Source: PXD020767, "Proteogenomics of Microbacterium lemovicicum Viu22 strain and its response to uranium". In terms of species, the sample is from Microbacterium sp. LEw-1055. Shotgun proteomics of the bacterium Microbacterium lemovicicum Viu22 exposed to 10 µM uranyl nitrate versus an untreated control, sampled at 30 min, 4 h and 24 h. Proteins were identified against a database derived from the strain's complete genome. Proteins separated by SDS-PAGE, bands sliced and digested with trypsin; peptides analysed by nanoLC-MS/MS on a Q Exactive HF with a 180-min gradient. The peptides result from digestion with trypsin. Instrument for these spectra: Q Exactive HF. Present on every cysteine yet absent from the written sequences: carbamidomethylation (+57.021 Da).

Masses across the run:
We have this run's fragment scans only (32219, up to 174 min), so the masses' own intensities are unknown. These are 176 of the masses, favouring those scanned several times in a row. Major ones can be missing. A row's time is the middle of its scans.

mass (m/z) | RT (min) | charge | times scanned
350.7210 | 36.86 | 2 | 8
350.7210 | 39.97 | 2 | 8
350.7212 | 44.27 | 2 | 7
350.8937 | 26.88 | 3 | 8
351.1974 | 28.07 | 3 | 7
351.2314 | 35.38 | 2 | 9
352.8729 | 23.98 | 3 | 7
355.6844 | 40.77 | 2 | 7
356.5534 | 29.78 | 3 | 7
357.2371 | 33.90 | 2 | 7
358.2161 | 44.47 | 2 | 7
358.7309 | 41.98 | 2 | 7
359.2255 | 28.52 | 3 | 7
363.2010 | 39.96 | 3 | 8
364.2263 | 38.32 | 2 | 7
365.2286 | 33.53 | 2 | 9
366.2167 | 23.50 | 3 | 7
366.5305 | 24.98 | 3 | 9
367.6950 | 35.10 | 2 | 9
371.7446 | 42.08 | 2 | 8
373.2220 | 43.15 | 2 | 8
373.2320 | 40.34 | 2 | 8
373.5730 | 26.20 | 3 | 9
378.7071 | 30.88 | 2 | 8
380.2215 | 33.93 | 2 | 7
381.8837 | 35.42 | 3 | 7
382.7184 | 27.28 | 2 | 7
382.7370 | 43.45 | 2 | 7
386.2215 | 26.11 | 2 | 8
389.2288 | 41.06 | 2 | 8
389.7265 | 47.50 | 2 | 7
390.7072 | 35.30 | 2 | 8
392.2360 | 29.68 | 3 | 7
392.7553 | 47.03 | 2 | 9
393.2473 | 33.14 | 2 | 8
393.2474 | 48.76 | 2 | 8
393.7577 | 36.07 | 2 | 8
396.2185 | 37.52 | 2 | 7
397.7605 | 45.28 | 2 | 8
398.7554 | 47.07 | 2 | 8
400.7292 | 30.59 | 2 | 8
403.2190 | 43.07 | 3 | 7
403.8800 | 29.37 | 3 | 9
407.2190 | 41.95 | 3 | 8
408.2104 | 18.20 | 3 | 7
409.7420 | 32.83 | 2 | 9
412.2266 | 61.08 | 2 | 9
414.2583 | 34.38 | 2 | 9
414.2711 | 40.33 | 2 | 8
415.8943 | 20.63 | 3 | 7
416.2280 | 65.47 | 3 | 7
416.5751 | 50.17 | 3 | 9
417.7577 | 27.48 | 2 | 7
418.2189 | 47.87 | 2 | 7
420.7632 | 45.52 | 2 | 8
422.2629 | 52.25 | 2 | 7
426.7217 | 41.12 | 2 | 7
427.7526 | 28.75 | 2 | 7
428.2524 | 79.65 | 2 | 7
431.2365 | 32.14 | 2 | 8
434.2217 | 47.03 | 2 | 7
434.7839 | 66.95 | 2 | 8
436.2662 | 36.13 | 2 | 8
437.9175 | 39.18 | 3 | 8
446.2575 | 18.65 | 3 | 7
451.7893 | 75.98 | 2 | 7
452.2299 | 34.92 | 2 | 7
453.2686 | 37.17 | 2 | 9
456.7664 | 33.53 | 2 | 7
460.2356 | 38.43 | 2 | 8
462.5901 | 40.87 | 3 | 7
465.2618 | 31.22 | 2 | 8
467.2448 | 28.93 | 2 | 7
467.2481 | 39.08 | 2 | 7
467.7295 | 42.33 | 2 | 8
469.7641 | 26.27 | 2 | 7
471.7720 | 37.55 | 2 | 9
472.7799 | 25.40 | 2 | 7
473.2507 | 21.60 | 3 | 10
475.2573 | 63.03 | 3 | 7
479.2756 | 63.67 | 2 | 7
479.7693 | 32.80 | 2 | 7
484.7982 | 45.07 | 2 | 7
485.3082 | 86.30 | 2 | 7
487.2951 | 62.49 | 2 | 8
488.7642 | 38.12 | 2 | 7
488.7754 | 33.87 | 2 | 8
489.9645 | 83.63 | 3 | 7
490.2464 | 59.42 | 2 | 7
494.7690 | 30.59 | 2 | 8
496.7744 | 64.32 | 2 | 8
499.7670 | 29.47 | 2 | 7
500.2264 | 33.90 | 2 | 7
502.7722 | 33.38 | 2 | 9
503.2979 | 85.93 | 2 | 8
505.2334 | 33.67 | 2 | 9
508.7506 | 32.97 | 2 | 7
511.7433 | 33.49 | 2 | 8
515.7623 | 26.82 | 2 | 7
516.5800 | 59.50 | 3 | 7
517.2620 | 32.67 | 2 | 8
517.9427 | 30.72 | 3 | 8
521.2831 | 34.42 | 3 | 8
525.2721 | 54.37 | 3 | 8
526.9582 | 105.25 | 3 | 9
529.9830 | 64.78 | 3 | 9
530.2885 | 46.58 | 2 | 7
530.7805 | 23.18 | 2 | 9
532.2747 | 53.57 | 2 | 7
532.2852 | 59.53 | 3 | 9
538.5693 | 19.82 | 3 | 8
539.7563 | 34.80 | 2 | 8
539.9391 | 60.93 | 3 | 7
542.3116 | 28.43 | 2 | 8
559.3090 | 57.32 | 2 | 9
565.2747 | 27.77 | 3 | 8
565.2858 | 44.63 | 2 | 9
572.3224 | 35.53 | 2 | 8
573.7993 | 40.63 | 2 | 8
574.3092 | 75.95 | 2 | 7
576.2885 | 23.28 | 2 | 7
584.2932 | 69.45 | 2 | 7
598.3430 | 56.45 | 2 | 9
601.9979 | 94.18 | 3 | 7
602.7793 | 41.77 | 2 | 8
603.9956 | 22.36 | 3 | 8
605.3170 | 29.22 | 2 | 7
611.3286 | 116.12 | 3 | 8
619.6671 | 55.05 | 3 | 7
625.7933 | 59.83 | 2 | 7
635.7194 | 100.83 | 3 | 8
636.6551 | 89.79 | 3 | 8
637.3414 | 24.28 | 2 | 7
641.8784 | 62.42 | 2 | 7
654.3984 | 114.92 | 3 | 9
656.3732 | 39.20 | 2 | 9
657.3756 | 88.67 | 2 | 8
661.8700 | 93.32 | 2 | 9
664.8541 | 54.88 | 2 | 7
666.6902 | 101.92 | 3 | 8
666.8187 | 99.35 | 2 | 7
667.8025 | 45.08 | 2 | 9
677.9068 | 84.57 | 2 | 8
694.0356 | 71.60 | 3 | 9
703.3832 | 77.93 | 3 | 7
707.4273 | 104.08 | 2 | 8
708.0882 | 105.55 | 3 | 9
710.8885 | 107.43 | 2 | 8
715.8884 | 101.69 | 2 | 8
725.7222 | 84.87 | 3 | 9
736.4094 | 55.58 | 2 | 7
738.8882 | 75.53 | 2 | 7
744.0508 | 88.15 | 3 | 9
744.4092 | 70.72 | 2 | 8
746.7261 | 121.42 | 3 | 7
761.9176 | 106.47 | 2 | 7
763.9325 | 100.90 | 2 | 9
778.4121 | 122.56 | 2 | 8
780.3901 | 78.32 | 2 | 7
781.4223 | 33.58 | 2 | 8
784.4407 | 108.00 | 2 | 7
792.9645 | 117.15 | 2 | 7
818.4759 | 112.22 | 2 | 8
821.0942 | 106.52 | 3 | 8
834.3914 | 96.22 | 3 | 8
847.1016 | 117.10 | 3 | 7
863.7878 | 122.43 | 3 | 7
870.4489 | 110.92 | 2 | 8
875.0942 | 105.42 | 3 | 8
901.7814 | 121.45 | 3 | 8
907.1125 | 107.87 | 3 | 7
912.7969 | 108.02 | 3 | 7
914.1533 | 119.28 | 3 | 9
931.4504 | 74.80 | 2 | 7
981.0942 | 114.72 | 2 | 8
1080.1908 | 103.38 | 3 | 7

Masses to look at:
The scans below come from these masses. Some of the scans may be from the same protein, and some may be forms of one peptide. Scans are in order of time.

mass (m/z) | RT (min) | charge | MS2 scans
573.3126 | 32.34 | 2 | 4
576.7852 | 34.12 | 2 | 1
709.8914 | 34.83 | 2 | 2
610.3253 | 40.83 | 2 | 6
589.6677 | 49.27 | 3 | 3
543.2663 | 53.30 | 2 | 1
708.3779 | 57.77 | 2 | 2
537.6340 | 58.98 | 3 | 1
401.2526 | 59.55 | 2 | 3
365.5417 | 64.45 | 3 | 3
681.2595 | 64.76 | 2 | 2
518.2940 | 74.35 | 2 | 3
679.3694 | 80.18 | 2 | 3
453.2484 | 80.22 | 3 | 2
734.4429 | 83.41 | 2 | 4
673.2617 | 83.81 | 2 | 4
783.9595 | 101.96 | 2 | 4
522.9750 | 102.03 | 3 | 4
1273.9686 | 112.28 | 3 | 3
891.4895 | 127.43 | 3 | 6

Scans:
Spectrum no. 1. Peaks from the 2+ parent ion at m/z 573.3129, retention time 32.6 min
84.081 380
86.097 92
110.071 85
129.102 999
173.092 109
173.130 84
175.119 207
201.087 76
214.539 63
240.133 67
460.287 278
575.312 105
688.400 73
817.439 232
Peak annotations:
| m/z | ion |
|---|---|
| 175.119 | y1 |
| 460.287 | y4 |
| 575.312 | y5 |
| 688.400 | y6 |
| 817.439 | y7 |
| 201.087 | b2 |
| 173.092 | a2 |
| 84.081 | imm. K-NH3 |
| 86.097 | imm. L/I |
Suggested sequence: AEKELDALTR
Probability: 99%

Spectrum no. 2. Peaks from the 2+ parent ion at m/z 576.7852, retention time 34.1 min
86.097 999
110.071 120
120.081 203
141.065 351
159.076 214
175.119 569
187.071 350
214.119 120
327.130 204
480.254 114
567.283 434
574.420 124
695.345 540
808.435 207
Peak annotations:
| m/z | ion |
|---|---|
| 175.119 | y1 |
| 480.254 | y4 |
| 567.283 | y5 |
| 695.345 | y6 |
| 808.435 | y7 |
| 187.071 | b2 |
| 327.130 | b4-H2O |
| 159.076 | a2 |
| 86.097 | imm. L/I |
| 120.081 | imm. F |
Suggested sequence: ADGTIQSGTFR
Probability: 99%

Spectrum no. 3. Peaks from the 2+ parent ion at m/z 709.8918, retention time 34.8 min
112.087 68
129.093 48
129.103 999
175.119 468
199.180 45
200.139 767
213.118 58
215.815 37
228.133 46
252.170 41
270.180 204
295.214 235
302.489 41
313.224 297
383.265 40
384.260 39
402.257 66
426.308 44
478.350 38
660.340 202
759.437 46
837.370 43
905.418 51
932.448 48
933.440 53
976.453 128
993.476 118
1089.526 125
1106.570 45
Peak annotations:
| m/z | ion |
|---|---|
| 175.119 | y1 |
| 402.257 | y3 |
| 660.340 | y5 |
| 993.476 | y8 |
| 1106.570 | y9 |
| 200.139 | b2 |
| 313.224 | b3 |
| 426.308 | b4 |
| 759.437 | b7 |
| 905.418 | y7-NH3 |
| 976.453 | y8-NH3 |
| 1089.526 | y9-NH3 |
| 295.214 | b3-H2O |
| 112.087 | imm. R-NH3 |
Suggested sequence: AKIIAFDEEARR
Probability: 99%
From: Chaperonin GroEL (groEL, A0A147FBV7, Microbacterium testaceum)

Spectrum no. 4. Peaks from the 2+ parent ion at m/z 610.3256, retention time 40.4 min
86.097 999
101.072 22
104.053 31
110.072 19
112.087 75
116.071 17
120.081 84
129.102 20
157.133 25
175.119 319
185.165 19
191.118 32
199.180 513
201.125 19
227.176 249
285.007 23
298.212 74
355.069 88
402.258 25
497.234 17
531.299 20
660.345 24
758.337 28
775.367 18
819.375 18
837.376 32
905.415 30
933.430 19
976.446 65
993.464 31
Compared with scan 3, this peptide measures about 199.13 Da lighter. Recurring here: that scan's y1, y3, y5 and y8. Moved by the same mass: scan 3's b4 to 227.176 (b2 here).
Peak annotations:
| m/z | ion |
|---|---|
| 175.119 | y1 |
| 402.258 | y3 |
| 531.299 | y4 |
| 660.345 | y5 |
| 775.367 | y6 |
| 993.464 | y8 |
| 497.234 | y8^2 |
| 227.176 | b2 |
| 298.212 | b3 |
| 758.337 | y6-NH3 |
| 905.415 | y7-NH3 |
| 976.446 | y8-NH3 |
| 199.180 | a2 |
| 86.097 | imm. L/I |
| 112.087 | imm. R-NH3 |
| 120.081 | imm. F |
Suggested sequence: IIAFDEEARR
Probability: 99%
From: Chaperonin GroEL (groEL, A0A147FBV7, Microbacterium testaceum)

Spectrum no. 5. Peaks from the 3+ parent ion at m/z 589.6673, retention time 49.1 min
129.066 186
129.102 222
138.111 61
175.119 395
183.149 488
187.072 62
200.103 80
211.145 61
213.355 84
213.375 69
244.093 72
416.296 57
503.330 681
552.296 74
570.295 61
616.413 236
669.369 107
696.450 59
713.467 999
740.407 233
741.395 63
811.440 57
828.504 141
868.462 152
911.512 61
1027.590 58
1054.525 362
Peak annotations:
| m/z | ion |
|---|---|
| 175.119 | y1 |
| 416.296 | y3 |
| 503.330 | y4 |
| 616.413 | y5 |
| 713.467 | y6 |
| 828.504 | y7 |
| 1027.590 | y10 |
| 187.072 | b2 |
| 570.295 | b5 |
| 669.369 | b6 |
| 740.407 | b7 |
| 811.440 | b8 |
| 868.462 | b9 |
| 1054.525 | b11 |
| 696.450 | y6-NH3 |
| 552.296 | b5-H2O |
| 129.066 | AG internal |
| 183.149 | PI-CO internal |
| 200.103 | AAG internal |
| 211.145 | PI internal |
| 244.093 | GAD internal |
Suggested sequence: EGLRNVAAGADPISLKR
Probability: 99%
From: a variant or close relative of Chaperonin GroEL (groEL, A0A147FBV7, Microbacterium testaceum)

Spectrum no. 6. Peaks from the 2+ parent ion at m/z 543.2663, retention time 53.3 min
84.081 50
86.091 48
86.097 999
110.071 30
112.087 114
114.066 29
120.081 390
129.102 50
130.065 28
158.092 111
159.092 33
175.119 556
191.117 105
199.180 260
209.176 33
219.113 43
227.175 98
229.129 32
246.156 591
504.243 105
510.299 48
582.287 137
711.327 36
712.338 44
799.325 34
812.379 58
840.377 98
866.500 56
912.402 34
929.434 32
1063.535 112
Peak annotations:
| m/z | ion |
|---|---|
| 175.119 | y1 |
| 246.156 | y2 |
| 504.243 | y4 |
| 227.175 | b2 |
| 582.287 | b5 |
| 711.327 | b6 |
| 840.377 | b7 |
| 158.092 | y1-NH3 |
| 229.129 | y2-NH3 |
| 199.180 | a2 |
| 812.379 | a7 |
| 191.117 | AF-CO internal |
| 219.113 | AF internal |
| 86.097 | imm. L/I |
| 112.087 | imm. R-NH3 |
| 120.081 | imm. F |
Suggested sequence: IIAFDEEAR plus a sodium ion in place of a proton (+21.982 Da), site not determined
Probability: 90%
From: Chaperonin GroEL (groEL, A0A147FBV7, Microbacterium testaceum)

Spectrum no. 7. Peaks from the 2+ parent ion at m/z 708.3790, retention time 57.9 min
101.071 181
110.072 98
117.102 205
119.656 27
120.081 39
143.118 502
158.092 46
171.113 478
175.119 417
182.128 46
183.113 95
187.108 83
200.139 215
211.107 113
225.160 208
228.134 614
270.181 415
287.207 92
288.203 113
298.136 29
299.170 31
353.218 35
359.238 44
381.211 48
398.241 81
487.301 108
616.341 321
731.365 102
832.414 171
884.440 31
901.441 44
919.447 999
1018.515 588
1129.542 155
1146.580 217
Peak annotations:
| m/z | ion |
|---|---|
| 175.119 | y1 |
| 1018.515 | y10 |
| 171.113 | b2 |
| 228.134 | b3 |
| 299.170 | b4 |
| 398.241 | b5 |
| 158.092 | y1-NH3 |
| 143.118 | a2 |
| 200.139 | a3 |
| 187.108 | VS internal |
Suggested sequence: VAGAVSEAVAAVSER
Probability: 90%
From: FAD-dependent urate hydroxylase HpyO/Asp monooxygenase CreE-like FAD/NAD(P)-binding domain-containing protein (RSA3_00365, A0A147FCT6, Microbacterium testaceum)

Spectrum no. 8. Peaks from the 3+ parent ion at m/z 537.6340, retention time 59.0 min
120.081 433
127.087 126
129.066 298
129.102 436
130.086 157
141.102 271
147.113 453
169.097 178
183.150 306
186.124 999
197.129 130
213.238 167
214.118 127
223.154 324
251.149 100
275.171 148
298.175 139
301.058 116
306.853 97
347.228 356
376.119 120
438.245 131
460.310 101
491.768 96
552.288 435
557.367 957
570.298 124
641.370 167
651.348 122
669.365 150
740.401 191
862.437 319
Against scan 5, the neutral mass is about 156.10 Da lighter. Shared peaks include scan 5's b5, b6 and b7. Shifted by that mass: scan 5's y4 to 347.228 (y3 here), y5 to 460.310 (y4 here), y6 to 557.367 (y5 here).
Peak annotations:
| m/z | ion |
|---|---|
| 147.113 | y1 |
| 347.228 | y3 |
| 460.310 | y4 |
| 557.367 | y5 |
| 570.298 | b5 |
| 669.365 | b6 |
| 740.401 | b7 |
| 129.102 | y1-H2O |
| 130.086 | y1-NH3 |
| 438.245 | b4-H2O |
| 552.288 | b5-H2O |
| 651.348 | b6-H2O |
| 641.370 | a6 |
| 298.175 | PIS internal |
Suggested sequence: EGLRNVAAGADPISLK
Probability: 90%
From: Chaperonin GroEL (groEL, A0A147FBV7, Microbacterium testaceum)

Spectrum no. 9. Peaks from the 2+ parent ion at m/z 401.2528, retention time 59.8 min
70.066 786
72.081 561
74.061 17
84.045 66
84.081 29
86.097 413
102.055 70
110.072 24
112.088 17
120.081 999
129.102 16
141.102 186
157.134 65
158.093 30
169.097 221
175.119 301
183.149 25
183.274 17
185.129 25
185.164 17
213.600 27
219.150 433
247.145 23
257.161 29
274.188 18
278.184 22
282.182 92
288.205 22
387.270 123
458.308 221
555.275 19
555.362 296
Peak annotations:
| m/z | ion |
|---|---|
| 175.119 | y1 |
| 274.188 | y2 |
| 387.270 | y3 |
| 458.308 | y4 |
| 555.362 | y5 |
| 278.184 | y5^2 |
| 247.145 | b2 |
| 158.093 | y1-NH3 |
| 257.161 | y2-NH3 |
| 219.150 | a2 |
| 141.102 | PA-CO internal |
| 157.134 | AL-CO internal |
| 169.097 | PA internal |
| 185.129 | AL internal |
| 282.182 | PAL internal |
| 70.066 | imm. P |
| 72.081 | imm. V |
| 86.097 | imm. L/I |
| 112.088 | imm. R-NH3 |
| 120.081 | imm. F |
Suggested sequence: VFPALVR
Probability: 99%

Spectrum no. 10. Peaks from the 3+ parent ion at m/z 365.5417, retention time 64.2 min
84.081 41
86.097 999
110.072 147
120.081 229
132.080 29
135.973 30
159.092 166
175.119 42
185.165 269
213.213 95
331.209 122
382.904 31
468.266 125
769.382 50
Peak annotations:
| m/z | ion |
|---|---|
| 175.119 | y1 |
| 331.209 | y3 |
| 468.266 | y4 |
| 769.382 | y6 |
| 185.165 | a2 |
| 86.097 | imm. L/I |
| 110.072 | imm. H |
| 159.092 | imm. W |
Suggested sequence: LVIDWHGVR
Probability: 99%

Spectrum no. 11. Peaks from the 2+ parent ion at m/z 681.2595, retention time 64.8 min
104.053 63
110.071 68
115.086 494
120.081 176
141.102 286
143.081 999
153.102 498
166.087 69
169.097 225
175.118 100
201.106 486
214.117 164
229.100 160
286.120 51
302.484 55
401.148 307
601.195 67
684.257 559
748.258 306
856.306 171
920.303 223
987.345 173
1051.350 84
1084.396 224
Peak annotations:
| m/z | ion |
|---|---|
| 166.087 | y1 |
| 748.258 | y7 |
| 920.303 | y9 |
| 1051.350 | y10 |
| 143.081 | b2 |
| 214.117 | b3 |
| 684.257 | y7-CH4SO |
| 856.306 | y9-CH4SO |
| 987.345 | y10-CH4SO |
| 1084.396 | y11-CH4SO |
| 115.086 | a2 |
| 141.102 | AP-CO internal |
| 169.097 | AP internal |
| 201.106 | PM-CO internal |
| 229.100 | PM internal |
| 286.120 | PMG internal |
| 401.148 | PMGD internal |
| 104.053 | imm. M |
| 120.081 | imm. F |
Suggested sequence: AAAPMGDPSGGM(ox)DF, carrying a sodium ion in place of a proton (+21.982 Da) at an undetermined site
Probability: 40%
From: a variant or close relative of Chaperonin GroEL (groEL, A0A147FBV7, Microbacterium testaceum), if the peptide is right

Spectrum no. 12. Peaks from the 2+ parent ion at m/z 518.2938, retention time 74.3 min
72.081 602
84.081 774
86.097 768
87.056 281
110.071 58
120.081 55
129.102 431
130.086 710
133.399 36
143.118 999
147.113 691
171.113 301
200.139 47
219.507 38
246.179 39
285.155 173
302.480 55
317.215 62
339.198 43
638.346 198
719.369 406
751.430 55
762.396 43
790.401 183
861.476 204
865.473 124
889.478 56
Peak annotations:
| m/z | ion |
|---|---|
| 147.113 | y1 |
| 246.179 | y2 |
| 317.215 | y3 |
| 638.346 | y6 |
| 751.430 | y7 |
| 865.473 | y8 |
| 171.113 | b2 |
| 285.155 | b3 |
| 719.369 | b7 |
| 790.401 | b8 |
| 889.478 | b9 |
| 129.102 | y1-H2O |
| 130.086 | y1-NH3 |
| 143.118 | a2 |
| 861.476 | a9 |
| 72.081 | imm. V |
| 84.081 | imm. K-NH3 |
| 86.097 | imm. L/I |
| 87.056 | imm. N |
Suggested sequence: GLNILADAVK and a sodium ion in place of a proton (+21.982 Da), position not fixed by the fragments
Probability: 90%
From: a variant or close relative of Chaperonin GroEL (groEL, A0A147FBV7, Microbacterium testaceum)

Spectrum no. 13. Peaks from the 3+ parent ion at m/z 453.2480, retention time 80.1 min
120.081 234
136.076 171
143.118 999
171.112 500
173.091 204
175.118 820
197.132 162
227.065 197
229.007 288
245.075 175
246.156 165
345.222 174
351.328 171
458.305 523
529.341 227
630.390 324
Peak annotations:
| m/z | ion |
|---|---|
| 175.118 | y1 |
| 246.156 | y2 |
| 345.222 | y3 |
| 458.305 | y4 |
| 529.341 | y5 |
| 630.390 | y6 |
| 171.112 | b2 |
| 143.118 | a2 |
| 173.091 | TA internal |
| 227.065 | ED-H2O internal |
| 245.075 | ED internal |
Suggested sequence: AVEDEAITALVAR
Probability: 99%

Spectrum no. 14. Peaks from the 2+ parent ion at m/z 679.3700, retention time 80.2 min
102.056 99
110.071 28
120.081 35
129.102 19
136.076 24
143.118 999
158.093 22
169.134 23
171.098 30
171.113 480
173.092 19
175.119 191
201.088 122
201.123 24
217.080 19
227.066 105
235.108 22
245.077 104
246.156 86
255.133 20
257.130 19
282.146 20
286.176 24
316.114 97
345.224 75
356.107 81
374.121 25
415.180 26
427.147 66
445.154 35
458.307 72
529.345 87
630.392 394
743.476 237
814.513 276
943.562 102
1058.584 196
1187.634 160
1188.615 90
Same neutral mass as scan 13, at another charge and at about the same time. Shared peaks include that scan's b2, y1, y2, y3, y4, y5 and y6.
Peak annotations:
| m/z | ion |
|---|---|
| 175.119 | y1 |
| 246.156 | y2 |
| 345.224 | y3 |
| 458.307 | y4 |
| 529.345 | y5 |
| 630.392 | y6 |
| 743.476 | y7 |
| 814.513 | y8 |
| 943.562 | y9 |
| 1058.584 | y10 |
| 1187.634 | y11 |
| 171.113 | b2 |
| 415.180 | b4 |
| 158.093 | y1-NH3 |
| 282.146 | b3-H2O |
| 143.118 | a2 |
| 173.092 | TA internal |
| 201.088 | EA internal |
| 217.080 | ED-CO internal |
| 227.066 | ED-H2O internal |
| 245.077 | ED internal |
| 286.176 | AIT internal |
| 316.114 | DEA internal |
| 356.107 | EDE-H2O internal |
| 374.121 | EDE internal |
| 445.154 | EDEA internal |
| 102.056 | imm. E |
Suggested sequence: AVEDEAITALVAR
Probability: 99%

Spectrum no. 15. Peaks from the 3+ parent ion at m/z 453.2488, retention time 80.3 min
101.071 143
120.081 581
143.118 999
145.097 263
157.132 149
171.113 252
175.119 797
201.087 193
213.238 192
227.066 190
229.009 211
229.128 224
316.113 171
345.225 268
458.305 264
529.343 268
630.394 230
Same neutral mass as scan 14, at another charge and at about the same time. The peaks in common include that scan's b2, y1, y3, y4, y5 and y6.
Peak annotations:
| m/z | ion |
|---|---|
| 175.119 | y1 |
| 345.225 | y3 |
| 458.305 | y4 |
| 529.343 | y5 |
| 630.394 | y6 |
| 171.113 | b2 |
| 229.128 | y2-NH3 |
| 143.118 | a2 |
| 201.087 | EA internal |
| 316.113 | DEA internal |
Suggested sequence: AVEDEAITALVAR
Probability: 99%

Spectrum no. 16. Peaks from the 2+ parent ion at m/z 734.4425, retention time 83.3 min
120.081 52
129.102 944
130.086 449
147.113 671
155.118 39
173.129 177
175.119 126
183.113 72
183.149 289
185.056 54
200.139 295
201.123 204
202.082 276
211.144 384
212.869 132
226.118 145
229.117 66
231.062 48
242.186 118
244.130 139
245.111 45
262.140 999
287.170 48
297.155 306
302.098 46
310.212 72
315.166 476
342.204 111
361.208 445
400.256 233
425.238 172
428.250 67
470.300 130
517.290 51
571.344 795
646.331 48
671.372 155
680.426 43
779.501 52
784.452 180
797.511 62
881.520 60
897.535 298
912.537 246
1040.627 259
Peak annotations:
| m/z | ion |
|---|---|
| 147.113 | y1 |
| 262.140 | y2 |
| 361.208 | y3 |
| 571.344 | y5 |
| 797.511 | y7 |
| 912.537 | y8 |
| 1040.627 | y9 |
| 201.123 | b2 |
| 315.166 | b3 |
| 428.250 | b4 |
| 671.372 | b6 |
| 784.452 | b7 |
| 897.535 | b8 |
| 129.102 | y1-H2O |
| 130.086 | y1-NH3 |
| 244.130 | y2-H2O |
| 245.111 | y2-NH3 |
| 779.501 | y7-H2O |
| 183.113 | b2-H2O |
| 297.155 | b3-H2O |
| 173.129 | a2 |
| 287.170 | a3 |
| 400.256 | a4 |
| 183.149 | LP-CO internal |
| 202.082 | SN internal |
| 211.144 | LP internal |
| 229.117 | DL internal |
| 242.186 | IK internal |
| 310.212 | PIV internal |
| 342.204 | DLL internal |
| 425.238 | PIVD internal |
| 470.300 | IKDL internal |
Suggested sequence: ISNIKDLLPIVDK
Probability: 99%
From: Chaperonin GroEL (groEL, A0A147FBV7, Microbacterium testaceum)

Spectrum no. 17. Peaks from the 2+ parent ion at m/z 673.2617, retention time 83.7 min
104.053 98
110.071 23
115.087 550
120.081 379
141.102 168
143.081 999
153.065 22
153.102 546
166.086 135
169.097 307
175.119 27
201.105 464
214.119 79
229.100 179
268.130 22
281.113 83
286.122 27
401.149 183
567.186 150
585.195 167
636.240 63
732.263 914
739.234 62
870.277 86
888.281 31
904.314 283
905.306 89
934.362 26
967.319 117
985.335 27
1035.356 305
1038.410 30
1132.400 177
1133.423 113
Peak annotations:
| m/z | ion |
|---|---|
| 166.086 | y1 |
| 281.113 | y2 |
| 904.314 | y9 |
| 1035.356 | y10 |
| 1132.400 | y11 |
| 143.081 | b2 |
| 214.119 | b3 |
| 636.240 | b7 |
| 934.362 | b11 |
| 115.087 | a2 |
| 141.102 | AP-CO internal |
| 169.097 | AP internal |
| 201.105 | PM-CO internal |
| 229.100 | PM internal |
| 286.122 | PMG internal |
| 104.053 | imm. M |
| 120.081 | imm. F |
Suggested sequence: AAAPMGDPSGGMDF + a sodium ion in place of a proton (+21.982 Da) (site open)
Probability: 90%
From: a variant or close relative of Chaperonin GroEL (groEL, A0A147FBV7, Microbacterium testaceum)

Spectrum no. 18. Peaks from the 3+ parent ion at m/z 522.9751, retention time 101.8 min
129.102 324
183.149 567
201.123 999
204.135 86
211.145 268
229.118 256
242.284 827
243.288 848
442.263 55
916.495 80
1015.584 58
Peak annotations:
| m/z | ion |
|---|---|
| 204.135 | y2 |
| 916.495 | y8 |
| 1015.584 | y9 |
| 229.118 | b2 |
| 129.102 | y1-H2O |
| 201.123 | a2 |
| 442.263 | VDKV internal |
Suggested sequence: DLLPIVDKVIQEGK
Probability: 90%
From: Chaperonin GroEL (groEL, A0A147FBV7, Microbacterium testaceum)

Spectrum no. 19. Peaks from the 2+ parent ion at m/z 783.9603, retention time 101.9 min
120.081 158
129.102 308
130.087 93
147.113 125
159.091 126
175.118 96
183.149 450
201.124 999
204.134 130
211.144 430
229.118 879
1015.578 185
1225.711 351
The same neutral mass as scan 18, in a different charge state and at about the same time. The peaks in common include that scan's b2, y2 and y9.
Peak annotations:
| m/z | ion |
|---|---|
| 147.113 | y1 |
| 204.134 | y2 |
| 1015.578 | y9 |
| 1225.711 | y11 |
| 229.118 | b2 |
| 129.102 | y1-H2O |
| 130.087 | y1-NH3 |
| 201.124 | a2 |
| 183.149 | LP-CO internal |
| 211.144 | LP internal |
Suggested sequence: DLLPIVDKVIQEGK
Probability: 90%
From: Chaperonin GroEL (groEL, A0A147FBV7, Microbacterium testaceum)

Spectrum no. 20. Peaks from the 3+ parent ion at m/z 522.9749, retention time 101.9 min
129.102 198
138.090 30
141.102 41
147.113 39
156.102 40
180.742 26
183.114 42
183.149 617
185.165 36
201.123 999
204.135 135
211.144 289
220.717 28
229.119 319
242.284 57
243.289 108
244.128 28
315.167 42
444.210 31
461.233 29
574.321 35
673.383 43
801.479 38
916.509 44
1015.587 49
Same precursor as scan 18 and at about the same time. Recurring here: scan 18's b2, y2, y8 and y9.
Peak annotations:
| m/z | ion |
|---|---|
| 147.113 | y1 |
| 204.135 | y2 |
| 461.233 | y4 |
| 574.321 | y5 |
| 673.383 | y6 |
| 801.479 | y7 |
| 916.509 | y8 |
| 1015.587 | y9 |
| 229.119 | b2 |
| 129.102 | y1-H2O |
| 315.167 | y3-H2O |
| 444.210 | y4-NH3 |
| 201.123 | a2 |
| 183.149 | LP-CO internal |
| 211.144 | LP internal |
| 244.128 | DK internal |
Suggested sequence: DLLPIVDKVIQEGK
Probability: 99%
From: Chaperonin GroEL (groEL, A0A147FBV7, Microbacterium testaceum)

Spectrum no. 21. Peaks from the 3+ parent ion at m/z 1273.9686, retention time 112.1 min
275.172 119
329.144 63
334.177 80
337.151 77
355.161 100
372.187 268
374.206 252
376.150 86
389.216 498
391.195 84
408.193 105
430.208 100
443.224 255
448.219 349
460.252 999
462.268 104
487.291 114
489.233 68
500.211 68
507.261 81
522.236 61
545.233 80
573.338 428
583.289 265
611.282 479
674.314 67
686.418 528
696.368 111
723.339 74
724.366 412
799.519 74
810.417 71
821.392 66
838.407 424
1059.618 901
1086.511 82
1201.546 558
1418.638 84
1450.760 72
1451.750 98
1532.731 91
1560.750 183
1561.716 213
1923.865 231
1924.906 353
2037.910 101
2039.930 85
Peak annotations:
| m/z | ion |
|---|---|
| 275.172 | y2 |
| 389.216 | y3 |
| 460.252 | y4 |
| 573.338 | y5 |
| 686.418 | y6 |
| 1059.618 | y9 |
| 1450.760 | y12 |
| 391.195 | b3 |
| 448.219 | b4 |
| 611.282 | b5 |
| 724.366 | b6 |
| 838.407 | b7 |
| 1560.750 | b13 |
| 372.187 | y3-NH3 |
| 443.224 | y4-NH3 |
| 430.208 | b4-H2O |
| 821.392 | b7-NH3 |
| 1924.906 | b16-H2O |
| 583.289 | a5 |
| 696.368 | a6 |
| 810.417 | a7 |
| 329.144 | QEA internal |
| 334.177 | GYI internal |
| 374.206 | PYI internal |
| 376.150 | DPY internal |
| 408.193 | PYF internal |
| 462.268 | KGYI internal |
| 487.291 | PYIL internal |
| 489.233 | DPYI internal |
| 507.261 | PYFV internal |
| 522.236 | NPYF internal |
| 723.339 | PYFVTD internal |
Suggested sequence: FDKGYINPYFVTDPERQEAVFEDPYILIANQK
Probability: 45%
Other contenders: FDKGYLNPYFVTDPERQEAVFEDPYILIANQK (45%)
I/L variants: identical fragment masses.
From: Chaperonin GroEL (groEL, A0A147FBV7, Microbacterium testaceum)

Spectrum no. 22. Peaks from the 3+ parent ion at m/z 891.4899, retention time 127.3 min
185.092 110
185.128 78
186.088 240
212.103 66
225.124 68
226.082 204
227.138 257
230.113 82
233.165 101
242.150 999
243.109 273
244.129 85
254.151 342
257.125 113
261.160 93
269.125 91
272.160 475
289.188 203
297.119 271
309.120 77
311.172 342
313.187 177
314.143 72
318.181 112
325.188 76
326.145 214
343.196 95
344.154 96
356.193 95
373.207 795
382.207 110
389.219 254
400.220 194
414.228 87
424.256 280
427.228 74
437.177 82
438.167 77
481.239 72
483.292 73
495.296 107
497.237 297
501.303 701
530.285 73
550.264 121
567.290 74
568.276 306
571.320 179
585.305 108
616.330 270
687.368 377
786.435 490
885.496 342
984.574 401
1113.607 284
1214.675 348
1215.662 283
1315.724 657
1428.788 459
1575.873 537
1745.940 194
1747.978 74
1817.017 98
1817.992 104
Peak annotations:
| m/z | ion |
|---|---|
| 373.207 | y3 |
| 501.303 | y4 |
| 616.330 | y5 |
| 687.368 | y6 |
| 786.435 | y7 |
| 885.496 | y8 |
| 984.574 | y9 |
| 1113.607 | y10 |
| 1214.675 | y11 |
| 1315.724 | y12 |
| 1428.788 | y13 |
| 1575.873 | y14 |
| 1745.940 | y16 |
| 1817.017 | y17 |
| 272.160 | b3 |
| 400.220 | b4 |
| 585.305 | b6 |
| 483.292 | y4-H2O |
| 242.150 | y4-H2O^2 |
| 254.151 | b3-H2O |
| 382.207 | b4-H2O |
| 497.237 | b5-NH3 |
| 567.290 | b6-H2O |
| 568.276 | b6-NH3 |
| 185.128 | AL internal |
| 186.088 | NA internal |
| 212.103 | AAS-H2O internal |
| 230.113 | AAS internal |
| 233.165 | LF-CO internal |
| 243.109 | QN internal |
| 244.129 | DK internal |
| 257.125 | NAA internal |
| 261.160 | LF internal |
| 313.187 | ALQ internal |
| 314.143 | QNA internal |
| 318.181 | GLF internal |
| 343.196 | AASI internal |
| 344.154 | NAAS internal |
| 356.193 | LQN internal |
| 389.219 | AGLF internal |
| 427.228 | ALQN internal |
Suggested sequence: SALQNAASIAGLFLTTEVVVADKPEK
Probability: 99%
From: a variant or close relative of Chaperonin GroEL (groEL, A0A147FBV7, Microbacterium testaceum)

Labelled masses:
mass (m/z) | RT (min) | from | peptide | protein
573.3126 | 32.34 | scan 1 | AEKELDALTR | -
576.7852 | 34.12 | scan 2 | ADGTIQSGTFR | -
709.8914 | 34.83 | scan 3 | AKIIAFDEEARR | groEL
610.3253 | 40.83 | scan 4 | IIAFDEEARR | groEL
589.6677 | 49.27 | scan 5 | EGLRNVAAGADPISLKR | a variant or close relative of groEL
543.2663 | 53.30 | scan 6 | IIAFDEEAR, carrying a sodium ion in place of a proton (+21.982 Da) at an undetermined site | groEL
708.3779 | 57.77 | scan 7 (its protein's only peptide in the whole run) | VAGAVSEAVAAVSER | FAD-dependent urate hydroxylase HpyO/Asp monooxygenase CreE-like FAD/NAD(P)-binding domain-containing protein (A0A147FCT6) (rests on one peptide)
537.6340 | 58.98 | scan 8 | EGLRNVAAGADPISLK | groEL
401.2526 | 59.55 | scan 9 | VFPALVR | -
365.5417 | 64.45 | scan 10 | LVIDWHGVR | -
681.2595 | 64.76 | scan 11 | AAAPMGDPSGGM(ox)DF with a sodium ion in place of a proton (+21.982 Da); the site is not settled (only a guess) | a variant or close relative of groEL, if the peptide is right
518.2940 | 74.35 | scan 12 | GLNILADAVK + a sodium ion in place of a proton (+21.982 Da) (site open) | a variant or close relative of groEL
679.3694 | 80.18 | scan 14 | AVEDEAITALVAR | -
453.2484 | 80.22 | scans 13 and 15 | AVEDEAITALVAR | -
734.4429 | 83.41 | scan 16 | ISNIKDLLPIVDK | groEL
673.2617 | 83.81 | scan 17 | AAAPMGDPSGGMDF with a sodium ion in place of a proton (+21.982 Da) (unlocalised) | a variant or close relative of groEL
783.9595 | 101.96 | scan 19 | DLLPIVDKVIQEGK | groEL
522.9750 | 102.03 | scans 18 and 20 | DLLPIVDKVIQEGK | groEL
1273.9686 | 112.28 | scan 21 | FDKGYINPYFVTDPERQEAVFEDPYILIANQK (I or L uncertain) | groEL
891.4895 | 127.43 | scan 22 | SALQNAASIAGLFLTTEVVVADKPEK | a variant or close relative of groEL

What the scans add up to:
- Scans 3, 4, 5, 6, 8, 12, 16, 17, 18, 19, 20, 21 and 22: 11 peptides of Chaperonin GroEL (groEL, A0A147FBV7, Microbacterium testaceum) or of its close relatives. Scan 11 may belong here too.